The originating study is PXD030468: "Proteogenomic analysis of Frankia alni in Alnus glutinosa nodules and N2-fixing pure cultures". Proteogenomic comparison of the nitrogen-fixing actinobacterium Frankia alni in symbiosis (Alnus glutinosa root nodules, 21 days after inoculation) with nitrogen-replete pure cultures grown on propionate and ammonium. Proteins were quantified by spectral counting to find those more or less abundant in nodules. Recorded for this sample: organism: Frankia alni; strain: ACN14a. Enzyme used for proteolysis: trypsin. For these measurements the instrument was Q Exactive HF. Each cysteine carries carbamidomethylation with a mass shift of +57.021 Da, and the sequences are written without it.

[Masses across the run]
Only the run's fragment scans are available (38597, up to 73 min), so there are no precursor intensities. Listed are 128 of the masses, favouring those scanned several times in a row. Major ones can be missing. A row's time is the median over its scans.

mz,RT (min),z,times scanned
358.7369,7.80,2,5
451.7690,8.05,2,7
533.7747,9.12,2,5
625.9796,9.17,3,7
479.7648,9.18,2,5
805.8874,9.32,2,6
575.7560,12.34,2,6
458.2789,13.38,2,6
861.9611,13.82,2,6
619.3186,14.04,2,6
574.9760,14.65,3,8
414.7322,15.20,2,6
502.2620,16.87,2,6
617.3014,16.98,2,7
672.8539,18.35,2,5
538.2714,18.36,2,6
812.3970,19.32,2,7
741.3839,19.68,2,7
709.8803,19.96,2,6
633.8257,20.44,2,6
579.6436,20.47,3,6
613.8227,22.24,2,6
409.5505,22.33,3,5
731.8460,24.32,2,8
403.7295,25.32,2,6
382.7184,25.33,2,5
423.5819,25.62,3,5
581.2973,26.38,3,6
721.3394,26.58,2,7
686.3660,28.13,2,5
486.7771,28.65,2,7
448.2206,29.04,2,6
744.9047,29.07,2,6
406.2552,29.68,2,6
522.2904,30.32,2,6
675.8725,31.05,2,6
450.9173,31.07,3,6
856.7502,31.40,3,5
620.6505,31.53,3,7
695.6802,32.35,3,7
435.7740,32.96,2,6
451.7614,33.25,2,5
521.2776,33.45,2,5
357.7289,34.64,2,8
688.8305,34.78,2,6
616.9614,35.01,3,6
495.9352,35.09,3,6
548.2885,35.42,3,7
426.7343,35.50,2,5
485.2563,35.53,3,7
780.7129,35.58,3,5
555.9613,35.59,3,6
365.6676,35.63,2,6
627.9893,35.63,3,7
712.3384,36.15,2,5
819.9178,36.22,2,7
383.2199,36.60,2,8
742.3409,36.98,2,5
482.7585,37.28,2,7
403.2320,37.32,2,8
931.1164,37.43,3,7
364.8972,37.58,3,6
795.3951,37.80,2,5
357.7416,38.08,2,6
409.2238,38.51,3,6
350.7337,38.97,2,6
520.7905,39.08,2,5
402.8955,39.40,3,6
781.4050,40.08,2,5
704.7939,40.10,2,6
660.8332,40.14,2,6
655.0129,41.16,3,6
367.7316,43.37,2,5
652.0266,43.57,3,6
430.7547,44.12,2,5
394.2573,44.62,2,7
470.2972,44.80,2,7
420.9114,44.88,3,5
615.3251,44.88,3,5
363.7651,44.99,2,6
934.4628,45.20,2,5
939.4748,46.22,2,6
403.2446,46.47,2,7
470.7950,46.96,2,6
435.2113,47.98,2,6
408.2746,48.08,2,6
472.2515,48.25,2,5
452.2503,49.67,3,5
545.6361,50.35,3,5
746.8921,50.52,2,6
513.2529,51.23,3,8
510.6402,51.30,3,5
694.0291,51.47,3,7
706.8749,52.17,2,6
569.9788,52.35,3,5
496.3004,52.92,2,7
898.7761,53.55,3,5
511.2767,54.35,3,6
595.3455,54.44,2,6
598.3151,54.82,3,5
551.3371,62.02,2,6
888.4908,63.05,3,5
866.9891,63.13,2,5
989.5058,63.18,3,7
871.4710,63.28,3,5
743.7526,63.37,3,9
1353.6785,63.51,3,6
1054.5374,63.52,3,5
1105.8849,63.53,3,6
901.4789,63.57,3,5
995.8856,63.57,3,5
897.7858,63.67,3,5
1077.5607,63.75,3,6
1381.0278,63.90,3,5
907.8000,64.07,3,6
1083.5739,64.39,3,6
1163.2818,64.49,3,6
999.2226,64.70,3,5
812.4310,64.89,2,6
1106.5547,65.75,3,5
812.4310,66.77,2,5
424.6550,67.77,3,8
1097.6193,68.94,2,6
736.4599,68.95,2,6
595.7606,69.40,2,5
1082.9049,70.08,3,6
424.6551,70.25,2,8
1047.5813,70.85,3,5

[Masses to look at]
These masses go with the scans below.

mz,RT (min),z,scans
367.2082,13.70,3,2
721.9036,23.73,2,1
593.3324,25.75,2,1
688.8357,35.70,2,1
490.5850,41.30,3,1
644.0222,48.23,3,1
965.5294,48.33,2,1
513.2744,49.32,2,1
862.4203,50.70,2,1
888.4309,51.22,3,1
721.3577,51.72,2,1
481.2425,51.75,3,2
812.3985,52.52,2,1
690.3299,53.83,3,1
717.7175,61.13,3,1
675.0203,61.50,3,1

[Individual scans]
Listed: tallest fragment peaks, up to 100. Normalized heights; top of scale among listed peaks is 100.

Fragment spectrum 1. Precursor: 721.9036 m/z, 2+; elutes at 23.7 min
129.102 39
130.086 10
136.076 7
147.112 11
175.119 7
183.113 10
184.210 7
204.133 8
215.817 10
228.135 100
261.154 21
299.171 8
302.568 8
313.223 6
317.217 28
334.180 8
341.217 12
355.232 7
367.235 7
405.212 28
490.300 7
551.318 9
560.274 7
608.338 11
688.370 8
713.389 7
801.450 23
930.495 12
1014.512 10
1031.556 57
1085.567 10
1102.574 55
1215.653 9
First choice: GAVLATELKNNANK (99%)
Peak identities:
| m/z | ion |
|---|---|
| 228.135 | b3 |
| 1031.556 | y9 |
| 1102.574 | y10 |
| 129.102 | y1-18 |
| 801.450 | y7 |
| 261.154 | y2 |
| 341.217 | b4 |
| 930.495 | y8 |
| 147.112 | y1 |
| 608.338 | y11^2 |
| 1014.512 | y9-17 |
| 1085.567 | y10-17 |
| 130.086 | y1-17 |
| 1215.653 | y11 |
| 688.370 | y6 |
| 713.389 | precursor-17^2 |
| 355.232 | internal AVLA |
| 560.274 | y5 |
| 313.223 | a4 |

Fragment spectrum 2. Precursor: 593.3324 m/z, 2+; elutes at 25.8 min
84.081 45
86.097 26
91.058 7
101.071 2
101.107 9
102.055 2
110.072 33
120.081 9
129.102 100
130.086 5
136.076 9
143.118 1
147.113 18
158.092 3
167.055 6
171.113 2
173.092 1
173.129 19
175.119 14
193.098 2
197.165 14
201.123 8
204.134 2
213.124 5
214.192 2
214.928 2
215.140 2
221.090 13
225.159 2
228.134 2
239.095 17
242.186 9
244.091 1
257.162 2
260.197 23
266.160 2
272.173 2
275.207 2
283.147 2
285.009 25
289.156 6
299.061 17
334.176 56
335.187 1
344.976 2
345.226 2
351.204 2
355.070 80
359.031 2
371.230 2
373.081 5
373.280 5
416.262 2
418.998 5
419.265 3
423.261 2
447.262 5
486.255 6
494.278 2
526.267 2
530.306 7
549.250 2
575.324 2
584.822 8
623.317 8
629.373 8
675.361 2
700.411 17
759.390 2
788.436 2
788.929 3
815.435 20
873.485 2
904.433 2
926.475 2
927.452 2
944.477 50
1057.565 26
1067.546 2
First choice: KIEDAVNAAVR (70%); else KLEDAVNAAVR (30%)
Peak identities, taking the likeliest candidate:
| m/z | ion |
|---|---|
| 944.477 | y9 |
| 84.081 | imm(K-17) |
| 86.097 | imm(L/I) |
| 1057.565 | y10 |
| 815.435 | y8 |
| 700.411 | y7 |
| 175.119 | y1 |
| 242.186 | b2 |
| 101.107 | a1 |
| 584.822 | precursor-17^2 |
| 629.373 | y6 |
| 530.306 | y5 |
| 486.255 | b4 |
| 158.092 | y1-17 |
| 225.159 | b2-17 |
| 926.475 | y9-18 |
| 345.226 | y3 |
| 416.262 | y4 |
| 371.230 | b3 |
| 927.452 | y9-17 |
| 102.055 | imm(E) |
| 214.192 | a2 |
| 257.162 | y2-17 |

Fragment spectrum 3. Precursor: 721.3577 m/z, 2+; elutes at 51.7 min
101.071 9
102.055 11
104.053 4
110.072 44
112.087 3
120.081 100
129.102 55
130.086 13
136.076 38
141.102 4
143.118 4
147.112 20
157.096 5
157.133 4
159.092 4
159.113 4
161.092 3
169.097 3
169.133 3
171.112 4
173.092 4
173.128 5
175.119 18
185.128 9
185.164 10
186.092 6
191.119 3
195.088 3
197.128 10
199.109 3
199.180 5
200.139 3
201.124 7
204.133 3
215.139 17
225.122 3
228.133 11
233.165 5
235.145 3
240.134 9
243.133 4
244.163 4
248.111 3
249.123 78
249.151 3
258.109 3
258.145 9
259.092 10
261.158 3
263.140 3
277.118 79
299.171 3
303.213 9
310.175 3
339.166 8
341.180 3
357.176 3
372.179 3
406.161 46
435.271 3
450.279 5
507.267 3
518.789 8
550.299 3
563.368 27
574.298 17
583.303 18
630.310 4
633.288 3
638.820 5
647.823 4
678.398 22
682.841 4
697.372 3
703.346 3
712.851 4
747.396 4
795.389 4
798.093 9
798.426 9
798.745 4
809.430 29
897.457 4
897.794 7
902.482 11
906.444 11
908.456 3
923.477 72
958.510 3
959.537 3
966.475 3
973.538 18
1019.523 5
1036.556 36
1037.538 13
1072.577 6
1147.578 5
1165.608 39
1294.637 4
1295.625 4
First choice: FEELNMDLFRK (99%)
Peak identities:
| m/z | ion |
|---|---|
| 120.081 | imm(F) |
| 277.118 | b2 |
| 249.123 | a2 |
| 923.477 | y7 |
| 129.102 | y1-18 |
| 406.161 | b3 |
| 1165.608 | y9 |
| 1036.556 | y8 |
| 809.430 | y6 |
| 563.368 | y4 |
| 678.398 | y5 |
| 147.112 | y1 |
| 583.303 | y9^2 |
| 574.298 | y9-18^2 |
| 215.139 | internal EL-28 |
| 130.086 | y1-17 |
| 228.133 | internal LN |
| 906.444 | y7-17 |
| 102.055 | imm(E) |
| 259.092 | internal EE |
| 303.213 | y2 |
| 518.789 | y8^2 |
| 339.166 | internal ELN-18 |
| 1019.523 | y8-17 |
| 638.820 | y10-18^2 |
| 233.165 | internal LF-28 |
| 1147.578 | y9-18 |
| 450.279 | y3 |
| 1295.625 | b10 |
| 1294.637 | y10 |
| 647.823 | y10^2 |
| 243.133 | internal EL |
| 104.053 | imm(M) |
| 712.851 | precursor-17^2 |
| 112.087 | imm(R-17) |
| 200.139 | internal LN-28 |
| 357.176 | internal ELN |
| 225.122 | internal EL-18 |
| 261.158 | internal LF |
| 633.288 | b5 |

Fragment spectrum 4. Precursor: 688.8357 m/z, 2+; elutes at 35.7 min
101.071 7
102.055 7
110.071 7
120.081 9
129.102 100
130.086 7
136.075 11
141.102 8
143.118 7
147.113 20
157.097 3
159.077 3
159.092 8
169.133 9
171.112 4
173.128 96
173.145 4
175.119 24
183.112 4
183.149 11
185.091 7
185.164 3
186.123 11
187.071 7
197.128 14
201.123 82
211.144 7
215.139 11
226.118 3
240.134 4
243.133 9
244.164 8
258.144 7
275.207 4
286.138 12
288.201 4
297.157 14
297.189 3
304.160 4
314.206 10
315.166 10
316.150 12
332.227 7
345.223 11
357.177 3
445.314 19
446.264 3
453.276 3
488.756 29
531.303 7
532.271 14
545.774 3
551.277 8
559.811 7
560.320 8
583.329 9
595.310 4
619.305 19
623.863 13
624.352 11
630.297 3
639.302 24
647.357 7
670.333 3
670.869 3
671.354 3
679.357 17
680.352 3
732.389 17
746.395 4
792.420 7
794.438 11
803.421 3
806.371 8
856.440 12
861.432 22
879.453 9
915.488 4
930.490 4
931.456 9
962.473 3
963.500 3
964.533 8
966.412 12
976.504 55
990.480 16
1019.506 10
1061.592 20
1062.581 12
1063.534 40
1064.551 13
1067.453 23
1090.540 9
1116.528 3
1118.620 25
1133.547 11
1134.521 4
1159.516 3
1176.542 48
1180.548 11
First choice: unidentified

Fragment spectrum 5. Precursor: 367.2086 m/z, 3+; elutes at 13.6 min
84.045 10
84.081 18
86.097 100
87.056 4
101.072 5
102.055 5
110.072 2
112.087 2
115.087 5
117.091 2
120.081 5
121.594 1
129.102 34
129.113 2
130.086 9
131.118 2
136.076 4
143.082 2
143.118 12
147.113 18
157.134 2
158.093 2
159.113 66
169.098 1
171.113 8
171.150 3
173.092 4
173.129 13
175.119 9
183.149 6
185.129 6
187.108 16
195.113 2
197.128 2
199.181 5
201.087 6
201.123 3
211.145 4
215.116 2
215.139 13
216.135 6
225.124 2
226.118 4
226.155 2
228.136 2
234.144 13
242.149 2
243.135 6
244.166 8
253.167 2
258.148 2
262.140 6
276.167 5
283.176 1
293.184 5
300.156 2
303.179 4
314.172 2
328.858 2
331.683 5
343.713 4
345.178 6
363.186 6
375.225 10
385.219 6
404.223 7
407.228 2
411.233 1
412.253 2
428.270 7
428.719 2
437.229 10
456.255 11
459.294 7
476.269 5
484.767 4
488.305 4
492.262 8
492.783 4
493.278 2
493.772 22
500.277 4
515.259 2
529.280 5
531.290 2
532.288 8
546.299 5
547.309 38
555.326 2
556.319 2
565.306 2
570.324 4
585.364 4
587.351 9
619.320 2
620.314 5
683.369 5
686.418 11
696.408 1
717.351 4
First choice: no confident match

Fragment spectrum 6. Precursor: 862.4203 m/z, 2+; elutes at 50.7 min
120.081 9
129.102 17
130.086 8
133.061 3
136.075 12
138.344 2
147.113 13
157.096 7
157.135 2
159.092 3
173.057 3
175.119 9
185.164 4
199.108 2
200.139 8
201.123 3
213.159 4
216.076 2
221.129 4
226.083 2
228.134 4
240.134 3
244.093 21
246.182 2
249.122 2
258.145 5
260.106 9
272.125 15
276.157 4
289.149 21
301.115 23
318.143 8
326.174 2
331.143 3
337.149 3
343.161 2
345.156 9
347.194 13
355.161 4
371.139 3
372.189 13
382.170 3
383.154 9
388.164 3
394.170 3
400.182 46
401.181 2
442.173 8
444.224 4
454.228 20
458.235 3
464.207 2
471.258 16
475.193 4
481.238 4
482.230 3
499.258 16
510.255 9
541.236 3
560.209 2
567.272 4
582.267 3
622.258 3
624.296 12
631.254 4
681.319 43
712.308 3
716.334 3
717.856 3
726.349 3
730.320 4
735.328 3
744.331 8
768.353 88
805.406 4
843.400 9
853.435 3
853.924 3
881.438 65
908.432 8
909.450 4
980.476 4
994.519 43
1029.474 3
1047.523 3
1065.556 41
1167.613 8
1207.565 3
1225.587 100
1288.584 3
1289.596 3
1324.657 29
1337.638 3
First choice: VGDQVCALLSGGGYAEK (99%)
Peak identities:
| m/z | ion |
|---|---|
| 1225.587 | y12 |
| 768.353 | y8 |
| 881.438 | y9 |
| 400.182 | b4 |
| 681.319 | y7 |
| 994.519 | y10 |
| 1065.556 | y11 |
| 1324.657 | y13 |
| 301.115 | internal GDQ |
| 244.093 | internal DQ |
| 129.102 | a2 |
| 471.258 | a5 |
| 499.258 | b5 |
| 272.125 | b3 |
| 372.189 | a4 |
| 147.113 | y1 |
| 347.194 | y3 |
| 136.075 | imm(Y) |
| 624.296 | y6 |
| 510.255 | y4 |
| 260.106 | internal VC |
| 843.400 | b8 |
| 345.156 | internal CAL |
| 383.154 | b4-17 |
| 200.139 | internal QV-28 |
| 130.086 | y1-17 |
| 157.096 | b2 |
| 258.145 | y2-18 |
| 730.320 | b7 |
| 276.157 | y2 |
| 481.238 | b5-18 |
| 567.272 | y5 |
| 228.134 | internal QV |
| 444.224 | internal VCAL |
| 1207.565 | y12-18 |
| 331.143 | internal VCA |
| 201.123 | internal LS |
| 482.230 | b5-17 |
| 388.164 | internal QVC |
| 382.170 | b4-18 |
| 712.308 | b7-18 |
| 173.057 | internal GD |
| 717.856 | y14-18^2 |
| 343.161 | internal DQV |

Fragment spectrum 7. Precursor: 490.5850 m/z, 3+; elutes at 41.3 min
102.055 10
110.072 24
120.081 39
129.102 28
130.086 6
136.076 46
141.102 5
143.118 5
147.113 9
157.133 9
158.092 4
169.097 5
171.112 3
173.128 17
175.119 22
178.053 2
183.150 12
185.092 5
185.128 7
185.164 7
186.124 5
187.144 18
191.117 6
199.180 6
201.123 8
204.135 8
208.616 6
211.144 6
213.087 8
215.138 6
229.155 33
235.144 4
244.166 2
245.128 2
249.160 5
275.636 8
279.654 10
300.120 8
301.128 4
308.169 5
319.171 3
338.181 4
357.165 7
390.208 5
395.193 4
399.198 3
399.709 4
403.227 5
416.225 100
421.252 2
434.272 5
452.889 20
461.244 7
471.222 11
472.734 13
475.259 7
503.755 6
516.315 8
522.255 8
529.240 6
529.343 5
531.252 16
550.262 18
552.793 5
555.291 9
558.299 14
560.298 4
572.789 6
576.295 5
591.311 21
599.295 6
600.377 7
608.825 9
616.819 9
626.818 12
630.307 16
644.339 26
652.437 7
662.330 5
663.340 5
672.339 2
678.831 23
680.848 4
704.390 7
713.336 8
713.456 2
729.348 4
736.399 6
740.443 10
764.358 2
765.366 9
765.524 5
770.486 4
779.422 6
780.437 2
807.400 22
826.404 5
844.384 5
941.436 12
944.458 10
First choice: LPDSLHYIDPSGR (99%)
Peak identities:
| m/z | ion |
|---|---|
| 416.225 | y4 |
| 136.076 | imm(Y) |
| 644.339 | y6 |
| 110.072 | imm(H) |
| 678.831 | y12^2 |
| 807.400 | y7 |
| 175.119 | y1 |
| 452.889 | y12^3 |
| 550.262 | internal PDSLH |
| 630.307 | y11^2 |
| 531.252 | y5 |
| 472.734 | y8^2 |
| 183.150 | a2 |
| 944.458 | y8 |
| 300.120 | internal PDS |
| 461.244 | b8-18^2 |
| 529.240 | internal HYID |
| 572.789 | y10^2 |
| 211.144 | b2 |
| 208.616 | y4^2 |
| 663.340 | b6 |
| 826.404 | b7 |
| 576.295 | b10^2 |
| 395.193 | b4-18 |
| 338.181 | internal SLH |
| 158.092 | y1-17 |
| 399.198 | y4-17 |
| 319.171 | y3 |

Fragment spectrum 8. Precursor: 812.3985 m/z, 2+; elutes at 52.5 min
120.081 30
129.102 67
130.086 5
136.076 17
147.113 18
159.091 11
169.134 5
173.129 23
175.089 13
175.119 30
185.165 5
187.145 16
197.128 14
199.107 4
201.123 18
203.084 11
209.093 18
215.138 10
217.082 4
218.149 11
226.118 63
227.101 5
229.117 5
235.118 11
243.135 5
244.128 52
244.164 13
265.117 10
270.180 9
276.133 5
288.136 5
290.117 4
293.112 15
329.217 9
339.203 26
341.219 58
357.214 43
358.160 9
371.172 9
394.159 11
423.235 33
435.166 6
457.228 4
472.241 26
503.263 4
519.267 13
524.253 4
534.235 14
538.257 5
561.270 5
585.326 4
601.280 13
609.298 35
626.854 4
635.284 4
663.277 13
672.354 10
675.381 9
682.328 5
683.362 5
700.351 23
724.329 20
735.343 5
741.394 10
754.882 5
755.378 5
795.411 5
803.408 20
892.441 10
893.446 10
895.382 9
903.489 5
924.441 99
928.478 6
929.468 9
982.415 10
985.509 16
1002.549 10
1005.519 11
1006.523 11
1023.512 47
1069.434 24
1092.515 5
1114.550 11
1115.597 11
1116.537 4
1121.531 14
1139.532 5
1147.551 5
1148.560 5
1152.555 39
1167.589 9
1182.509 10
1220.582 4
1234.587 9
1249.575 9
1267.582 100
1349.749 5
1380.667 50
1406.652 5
First choice: unknown

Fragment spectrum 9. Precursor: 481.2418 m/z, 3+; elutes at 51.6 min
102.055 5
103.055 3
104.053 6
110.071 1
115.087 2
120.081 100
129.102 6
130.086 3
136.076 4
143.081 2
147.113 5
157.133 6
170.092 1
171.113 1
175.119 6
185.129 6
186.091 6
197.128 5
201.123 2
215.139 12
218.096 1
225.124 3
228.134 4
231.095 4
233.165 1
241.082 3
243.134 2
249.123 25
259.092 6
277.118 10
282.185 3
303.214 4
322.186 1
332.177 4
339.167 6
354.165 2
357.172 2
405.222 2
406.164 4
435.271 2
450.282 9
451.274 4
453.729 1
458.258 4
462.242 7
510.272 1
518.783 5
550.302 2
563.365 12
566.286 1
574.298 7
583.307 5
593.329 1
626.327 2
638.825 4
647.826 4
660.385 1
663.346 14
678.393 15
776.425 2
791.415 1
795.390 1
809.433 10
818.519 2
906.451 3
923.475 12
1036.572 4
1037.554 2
Same neutral mass as scan 3, at another charge and at about the same time. Recurring here: scan 3's y3, y4, y5, y6, y7, y8^2, y9^2 and y10^2.
First choice: FEELNMDLFRK (99%)
Peak identities:
| m/z | ion |
|---|---|
| 120.081 | imm(F) |
| 249.123 | a2 |
| 678.393 | y5 |
| 923.475 | y7 |
| 215.139 | internal EL-28 |
| 563.365 | y4 |
| 277.118 | b2 |
| 809.433 | y6 |
| 450.282 | y3 |
| 462.242 | y7^2 |
| 574.298 | y9-18^2 |
| 104.053 | imm(M) |
| 259.092 | internal EE |
| 129.102 | y1-18 |
| 583.307 | y9^2 |
| 102.055 | imm(E) |
| 518.783 | y8^2 |
| 147.113 | y1 |
| 638.825 | y10-18^2 |
| 231.095 | internal EE-28 |
| 406.164 | b3 |
| 228.134 | internal LN |
| 647.826 | y10^2 |
| 303.214 | y2 |
| 225.124 | internal EL-18 |
| 130.086 | y1-17 |
| 906.451 | y7-17 |
| 282.185 | y4^2 |
| 241.082 | internal EE-18 |
| 243.134 | internal EL |
| 405.222 | y6^2 |
| 510.272 | y8-17^2 |
| 791.415 | y6-18 |
| 660.385 | y5-18 |
| 453.729 | y7-17^2 |

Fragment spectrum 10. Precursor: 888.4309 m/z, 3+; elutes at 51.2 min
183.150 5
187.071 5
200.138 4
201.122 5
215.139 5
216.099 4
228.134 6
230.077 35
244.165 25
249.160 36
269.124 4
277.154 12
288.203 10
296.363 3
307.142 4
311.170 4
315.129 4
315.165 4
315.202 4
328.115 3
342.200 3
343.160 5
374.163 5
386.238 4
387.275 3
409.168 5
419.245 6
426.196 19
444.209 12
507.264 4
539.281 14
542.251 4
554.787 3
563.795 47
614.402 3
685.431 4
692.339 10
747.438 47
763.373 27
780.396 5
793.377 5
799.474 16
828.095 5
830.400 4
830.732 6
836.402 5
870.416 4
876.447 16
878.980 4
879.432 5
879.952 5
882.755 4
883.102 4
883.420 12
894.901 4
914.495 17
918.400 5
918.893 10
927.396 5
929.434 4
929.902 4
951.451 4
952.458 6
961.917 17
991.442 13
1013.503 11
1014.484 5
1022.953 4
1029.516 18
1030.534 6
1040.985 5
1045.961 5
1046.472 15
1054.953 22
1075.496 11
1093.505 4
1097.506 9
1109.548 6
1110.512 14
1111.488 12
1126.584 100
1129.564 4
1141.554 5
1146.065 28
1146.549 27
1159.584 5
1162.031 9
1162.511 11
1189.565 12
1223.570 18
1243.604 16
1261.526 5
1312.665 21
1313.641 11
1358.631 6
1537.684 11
First choice: GTQSPLIKDEFCLCHLATGDMLR as its M+1 isotope (35%); else GTQSPIIKDEFCLCHLATGDMLR as its M+1 isotope (35%)
Peak identities, taking the likeliest candidate:
| m/z | ion |
|---|---|
| 763.373 | y7 |
| 1243.604 | y21-18^2 |
| 876.447 | y8 |
| 1013.503 | y9 |
| 692.339 | y6 |
| 288.203 | y2 |
| 419.245 | y3 |
| 1358.631 | b12-18 |
| 374.163 | b4 |
| 269.124 | b3-18 |
| 507.264 | y9^2 |

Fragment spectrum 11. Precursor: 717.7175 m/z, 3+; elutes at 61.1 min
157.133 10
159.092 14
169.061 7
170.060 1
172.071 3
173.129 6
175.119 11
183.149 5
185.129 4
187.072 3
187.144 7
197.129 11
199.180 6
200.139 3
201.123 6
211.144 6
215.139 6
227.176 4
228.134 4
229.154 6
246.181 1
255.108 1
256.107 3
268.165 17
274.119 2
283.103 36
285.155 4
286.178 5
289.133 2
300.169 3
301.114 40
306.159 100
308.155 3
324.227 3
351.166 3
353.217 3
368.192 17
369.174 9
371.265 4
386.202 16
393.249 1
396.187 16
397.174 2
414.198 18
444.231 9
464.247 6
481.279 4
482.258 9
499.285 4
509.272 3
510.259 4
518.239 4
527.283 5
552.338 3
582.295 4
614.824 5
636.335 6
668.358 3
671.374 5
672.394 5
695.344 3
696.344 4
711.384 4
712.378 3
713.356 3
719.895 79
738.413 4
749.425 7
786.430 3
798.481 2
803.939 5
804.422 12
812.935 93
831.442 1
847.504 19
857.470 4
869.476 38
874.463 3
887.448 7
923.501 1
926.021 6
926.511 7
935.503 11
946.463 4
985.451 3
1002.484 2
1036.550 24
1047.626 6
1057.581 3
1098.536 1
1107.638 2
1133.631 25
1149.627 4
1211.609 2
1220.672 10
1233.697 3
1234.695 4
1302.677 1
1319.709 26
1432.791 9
First choice: EGNLIWPLLLDNVRPDMR (99%)
Peak identities:
| m/z | ion |
|---|---|
| 306.159 | y2 |
| 812.935 | y13^2 |
| 719.895 | y12^2 |
| 301.114 | b3 |
| 869.476 | y14^2 |
| 283.103 | b3-18 |
| 414.198 | b4 |
| 386.202 | a4 |
| 396.187 | b4-18 |
| 159.092 | imm(W) |
| 804.422 | y13-17^2 |
| 175.119 | y1 |
| 444.231 | y7^2 |
| 169.061 | b2-18 |
| 887.448 | y7 |
| 199.180 | internal LI-28 |
| 211.144 | internal PL |
| 926.021 | y15^2 |
| 671.374 | y11^2 |
| 614.824 | y10^2 |
| 527.283 | b5 |
| 183.149 | internal PL-28 |
| 518.239 | y4 |
| 857.470 | b15-17^2 |
| 711.384 | y12-17^2 |
| 510.259 | b5-17 |
| 499.285 | a5 |
| 285.155 | internal GNL |
| 228.134 | internal NL |
| 227.176 | internal LI |
| 509.272 | b5-18 |
| 552.338 | internal PLLLD |
| 324.227 | internal PLL |
| 713.356 | b6 |
| 300.169 | internal IW |
| 200.139 | internal NL-28 |
| 187.072 | b2 |
| 985.451 | y8-17 |
| 172.071 | internal GN |
| 397.174 | b4-17 |
| 1211.609 | y10-17 |
| 289.133 | y2-17 |
| 1002.484 | y8 |
| 923.501 | b8 |
| 1098.536 | y9-17 |

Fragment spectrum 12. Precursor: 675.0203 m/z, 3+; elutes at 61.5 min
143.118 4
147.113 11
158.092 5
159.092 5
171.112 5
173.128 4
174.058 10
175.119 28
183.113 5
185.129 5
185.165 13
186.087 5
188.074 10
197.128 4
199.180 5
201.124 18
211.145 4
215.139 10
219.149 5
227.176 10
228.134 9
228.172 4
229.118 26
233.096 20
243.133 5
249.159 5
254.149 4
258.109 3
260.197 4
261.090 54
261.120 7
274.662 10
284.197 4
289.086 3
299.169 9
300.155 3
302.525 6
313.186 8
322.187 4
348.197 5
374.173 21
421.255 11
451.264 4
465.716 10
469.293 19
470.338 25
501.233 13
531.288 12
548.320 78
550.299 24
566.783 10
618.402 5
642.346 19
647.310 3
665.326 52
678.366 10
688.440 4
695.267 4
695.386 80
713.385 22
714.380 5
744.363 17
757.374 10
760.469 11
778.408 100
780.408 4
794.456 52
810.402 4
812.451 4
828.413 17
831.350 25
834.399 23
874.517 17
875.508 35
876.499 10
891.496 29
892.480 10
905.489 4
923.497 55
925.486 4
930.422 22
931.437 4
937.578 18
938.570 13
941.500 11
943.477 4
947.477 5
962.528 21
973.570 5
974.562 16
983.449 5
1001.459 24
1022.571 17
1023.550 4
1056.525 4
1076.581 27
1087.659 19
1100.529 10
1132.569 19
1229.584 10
First choice: VKFSDEQINAILDEVFR (99%)
Peak identities:
| m/z | ion |
|---|---|
| 778.408 | y6 |
| 665.326 | y5 |
| 891.496 | y7 |
| 175.119 | y1 |
| 1076.581 | y9 |
| 550.299 | y4 |
| 834.399 | b7 |
| 962.528 | y8 |
| 1132.569 | b10 |
| 421.255 | y3 |
| 566.783 | b10^2 |
| 299.169 | internal INA |
| 158.092 | y1-17 |
| 947.477 | b8 |
| 228.172 | b2 |
| 322.187 | y2 |
| 211.145 | b2-17 |
| 647.310 | y5-18 |

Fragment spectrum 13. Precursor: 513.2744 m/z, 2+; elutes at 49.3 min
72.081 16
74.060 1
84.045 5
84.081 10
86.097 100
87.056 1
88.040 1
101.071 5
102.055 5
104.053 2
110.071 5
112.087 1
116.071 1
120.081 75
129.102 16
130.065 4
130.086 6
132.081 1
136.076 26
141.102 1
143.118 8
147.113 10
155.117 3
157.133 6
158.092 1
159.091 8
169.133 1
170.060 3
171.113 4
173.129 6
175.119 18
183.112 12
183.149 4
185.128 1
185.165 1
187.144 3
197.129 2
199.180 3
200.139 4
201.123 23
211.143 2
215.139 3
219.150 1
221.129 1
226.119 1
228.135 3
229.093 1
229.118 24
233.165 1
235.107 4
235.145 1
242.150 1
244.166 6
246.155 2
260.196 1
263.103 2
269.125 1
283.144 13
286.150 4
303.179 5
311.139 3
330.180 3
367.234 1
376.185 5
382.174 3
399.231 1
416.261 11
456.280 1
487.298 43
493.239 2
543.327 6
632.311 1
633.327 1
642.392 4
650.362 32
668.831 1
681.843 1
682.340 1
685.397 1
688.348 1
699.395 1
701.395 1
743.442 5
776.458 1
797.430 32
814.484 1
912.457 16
First choice: IDFYALQR (99%)
Peak identities:
| m/z | ion |
|---|---|
| 86.097 | imm(L/I) |
| 120.081 | imm(F) |
| 487.298 | y4 |
| 650.362 | y5 |
| 797.430 | y6 |
| 136.076 | imm(Y) |
| 229.118 | b2 |
| 201.123 | a2 |
| 175.119 | y1 |
| 912.457 | y7 |
| 283.144 | internal FY-28 |
| 416.261 | y3 |
| 157.133 | internal AL-28 |
| 303.179 | y2 |
| 376.185 | b3 |
| 101.071 | imm(Q) |
| 84.045 | imm(Q-17) |
| 235.107 | internal YA |
| 286.150 | y2-17 |
| 311.139 | internal FY |
| 382.174 | internal FYA |
| 263.103 | internal DF |
| 185.128 | internal AL |
| 158.092 | y1-17 |
| 88.040 | imm(D) |
| 112.087 | imm(R-17) |
| 399.231 | y3-17 |
| 242.150 | internal LQ |

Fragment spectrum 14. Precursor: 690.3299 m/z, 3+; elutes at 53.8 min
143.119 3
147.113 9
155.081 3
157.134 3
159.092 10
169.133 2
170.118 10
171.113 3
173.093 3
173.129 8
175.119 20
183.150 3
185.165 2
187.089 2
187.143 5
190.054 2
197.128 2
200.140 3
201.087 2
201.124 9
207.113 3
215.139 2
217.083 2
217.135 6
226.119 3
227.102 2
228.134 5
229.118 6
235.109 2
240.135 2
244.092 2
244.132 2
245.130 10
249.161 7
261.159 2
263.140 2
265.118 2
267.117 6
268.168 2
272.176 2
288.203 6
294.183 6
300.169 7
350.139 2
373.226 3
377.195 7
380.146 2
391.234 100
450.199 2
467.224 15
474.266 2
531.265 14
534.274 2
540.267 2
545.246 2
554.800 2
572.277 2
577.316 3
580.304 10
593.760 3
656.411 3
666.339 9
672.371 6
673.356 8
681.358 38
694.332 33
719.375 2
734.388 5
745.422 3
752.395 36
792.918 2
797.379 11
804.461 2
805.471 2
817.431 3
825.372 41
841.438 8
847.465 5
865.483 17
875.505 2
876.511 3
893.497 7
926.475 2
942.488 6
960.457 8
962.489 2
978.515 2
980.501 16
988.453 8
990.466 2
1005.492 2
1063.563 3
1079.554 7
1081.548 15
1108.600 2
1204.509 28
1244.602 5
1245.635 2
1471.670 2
First choice: RGYPGYMYTDLATIYER (99%)
Peak identities:
| m/z | ion |
|---|---|
| 825.372 | b7 |
| 681.358 | y5 |
| 752.395 | y6 |
| 694.332 | b6 |
| 1204.509 | b10 |
| 175.119 | y1 |
| 865.483 | y7 |
| 980.501 | y8 |
| 467.224 | y3 |
| 1081.548 | y9 |
| 531.265 | b5 |
| 797.379 | a7 |
| 580.304 | y4 |
| 666.339 | a6 |
| 201.124 | internal DL-28 |
| 988.453 | b8 |
| 377.195 | b3 |
| 229.118 | internal DL |
| 847.465 | y7-18 |
| 734.388 | y6-18 |
| 187.143 | internal TI-28 |
| 1244.602 | y10 |
| 173.093 | internal AT |
| 593.760 | b10-18^2 |
| 155.081 | internal PG |
| 217.083 | internal TD |
| 962.489 | y8-18 |
| 215.139 | internal TI |
| 380.146 | internal YTD |
| 450.199 | y3-17 |
| 1471.670 | b13-18 |
| 197.128 | internal TI-18 |
| 545.246 | b9^2 |
| 265.118 | internal YT |

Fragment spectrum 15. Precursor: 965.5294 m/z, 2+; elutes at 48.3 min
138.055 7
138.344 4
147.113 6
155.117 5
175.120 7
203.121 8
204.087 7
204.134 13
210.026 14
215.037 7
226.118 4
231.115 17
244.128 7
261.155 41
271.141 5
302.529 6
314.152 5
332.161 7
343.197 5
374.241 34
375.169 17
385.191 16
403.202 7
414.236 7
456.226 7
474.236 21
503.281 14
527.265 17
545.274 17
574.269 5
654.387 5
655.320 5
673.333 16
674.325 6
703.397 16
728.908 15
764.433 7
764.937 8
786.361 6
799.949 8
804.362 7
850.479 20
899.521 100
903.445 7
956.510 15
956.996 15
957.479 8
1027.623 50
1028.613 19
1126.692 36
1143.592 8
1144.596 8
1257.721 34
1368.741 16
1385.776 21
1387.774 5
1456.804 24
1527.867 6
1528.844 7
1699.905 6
First choice: VMTAAAQLVKPVSMELGGK (99%)
Peak identities:
| m/z | ion |
|---|---|
| 261.155 | y3 |
| 1257.721 | y12 |
| 374.241 | y4 |
| 1456.804 | y14 |
| 474.236 | b5 |
| 1385.776 | y13 |
| 850.479 | y17^2 |
| 527.265 | b6-18 |
| 375.169 | internal MTAA |
| 231.115 | b2 |
| 545.274 | b6 |
| 673.333 | b7 |
| 385.191 | b4-18 |
| 1368.741 | y13-17 |
| 956.510 | precursor-18^2 |
| 728.908 | y14^2 |
| 503.281 | y5 |
| 204.134 | y2 |
| 764.937 | y15^2 M+1 |
| 203.121 | a2 |
| 799.949 | y16^2 |
| 332.161 | b3 |
| 456.226 | b5-18 |
| 403.202 | b4 |
| 244.128 | y3-17 |
| 764.433 | y15^2 |
| 147.113 | y1 |
| 1527.867 | y15 |
| 655.320 | b7-18 |
| 314.152 | b3-18 |
| 271.141 | internal AAQ |

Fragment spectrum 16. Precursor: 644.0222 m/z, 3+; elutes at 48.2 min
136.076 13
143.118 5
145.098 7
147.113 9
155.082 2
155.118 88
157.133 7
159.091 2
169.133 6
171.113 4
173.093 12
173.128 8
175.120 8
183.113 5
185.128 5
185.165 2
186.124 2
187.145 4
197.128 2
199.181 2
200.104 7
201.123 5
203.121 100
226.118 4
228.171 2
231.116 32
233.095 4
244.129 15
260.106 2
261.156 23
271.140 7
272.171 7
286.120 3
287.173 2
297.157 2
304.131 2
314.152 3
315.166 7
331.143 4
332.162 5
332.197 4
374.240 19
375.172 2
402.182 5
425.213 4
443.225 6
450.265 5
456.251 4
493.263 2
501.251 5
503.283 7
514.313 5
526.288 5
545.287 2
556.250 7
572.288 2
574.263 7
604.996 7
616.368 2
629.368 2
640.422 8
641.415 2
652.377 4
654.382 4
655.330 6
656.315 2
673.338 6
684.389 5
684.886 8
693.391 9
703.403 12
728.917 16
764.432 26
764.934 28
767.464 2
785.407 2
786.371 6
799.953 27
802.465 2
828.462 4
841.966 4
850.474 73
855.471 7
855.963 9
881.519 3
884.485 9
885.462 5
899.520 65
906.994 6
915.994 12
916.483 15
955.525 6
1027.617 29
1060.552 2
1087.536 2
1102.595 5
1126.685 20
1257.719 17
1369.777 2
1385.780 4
The same neutral mass as scan 15, in a different charge state and at about the same time. The peaks in common include scan 15's y4, y5, y12, y13, y14^2, y15^2, y16^2 and y17^2.
First choice: VMTAAAQLVKPVSMELGGK (99%)
Peak identities:
| m/z | ion |
|---|---|
| 203.121 | a2 |
| 850.474 | y17^2 |
| 231.116 | b2 |
| 764.934 | y15^2 M+1 |
| 799.953 | y16^2 |
| 764.432 | y15^2 |
| 261.156 | y3 |
| 374.240 | y4 |
| 1257.719 | y12 |
| 728.917 | y14^2 |
| 244.129 | y3-17 |
| 915.994 | y18^2 |
| 173.093 | internal TA |
| 147.113 | y1 |
| 693.391 | y13^2 |
| 684.886 | y13-17^2 |
| 271.140 | internal AAQ |
| 200.104 | internal AQ |
| 315.166 | internal TAAA |
| 145.098 | internal TA-28 |
| 503.283 | y5 |
| 906.994 | y18-18^2 |
| 673.338 | b7 |
| 169.133 | internal PV-28 |
| 684.389 | y13-18^2 |
| 143.118 | internal LG-28 |
| 332.162 | b3 |
| 1385.780 | y13 |
| 233.095 | internal MT |
| 841.966 | y17-17^2 |
| 171.113 | internal LG |
| 314.152 | b3-18 |
| 286.120 | internal MTA-18 |
| 197.128 | internal PV |
| 155.082 | internal TA-18 |
| 228.171 | internal VK |
| 629.368 | y12^2 |
| 375.172 | internal MTAA |
| 186.124 | y2-18 |
| 304.131 | internal MTA |

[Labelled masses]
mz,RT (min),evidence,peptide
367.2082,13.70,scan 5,no label
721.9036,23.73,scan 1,GAVLATELKNNANK
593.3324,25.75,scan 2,KIEDAVNAAVR (I or L uncertain)
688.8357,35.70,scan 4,no label
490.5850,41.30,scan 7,LPDSLHYIDPSGR
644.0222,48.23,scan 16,VMTAAAQLVKPVSMELGGK
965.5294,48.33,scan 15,VMTAAAQLVKPVSMELGGK
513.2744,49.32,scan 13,IDFYALQR
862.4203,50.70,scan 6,VGDQVCALLSGGGYAEK
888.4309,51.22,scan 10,GTQSPLIKDEFCLCHLATGDMLR as its M+1 isotope (only a guess)
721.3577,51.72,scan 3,FEELNMDLFRK
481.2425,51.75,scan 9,FEELNMDLFRK
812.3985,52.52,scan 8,no label
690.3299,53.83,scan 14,RGYPGYMYTDLATIYER
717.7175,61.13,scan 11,EGNLIWPLLLDNVRPDMR
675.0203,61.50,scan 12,VKFSDEQINAILDEVFR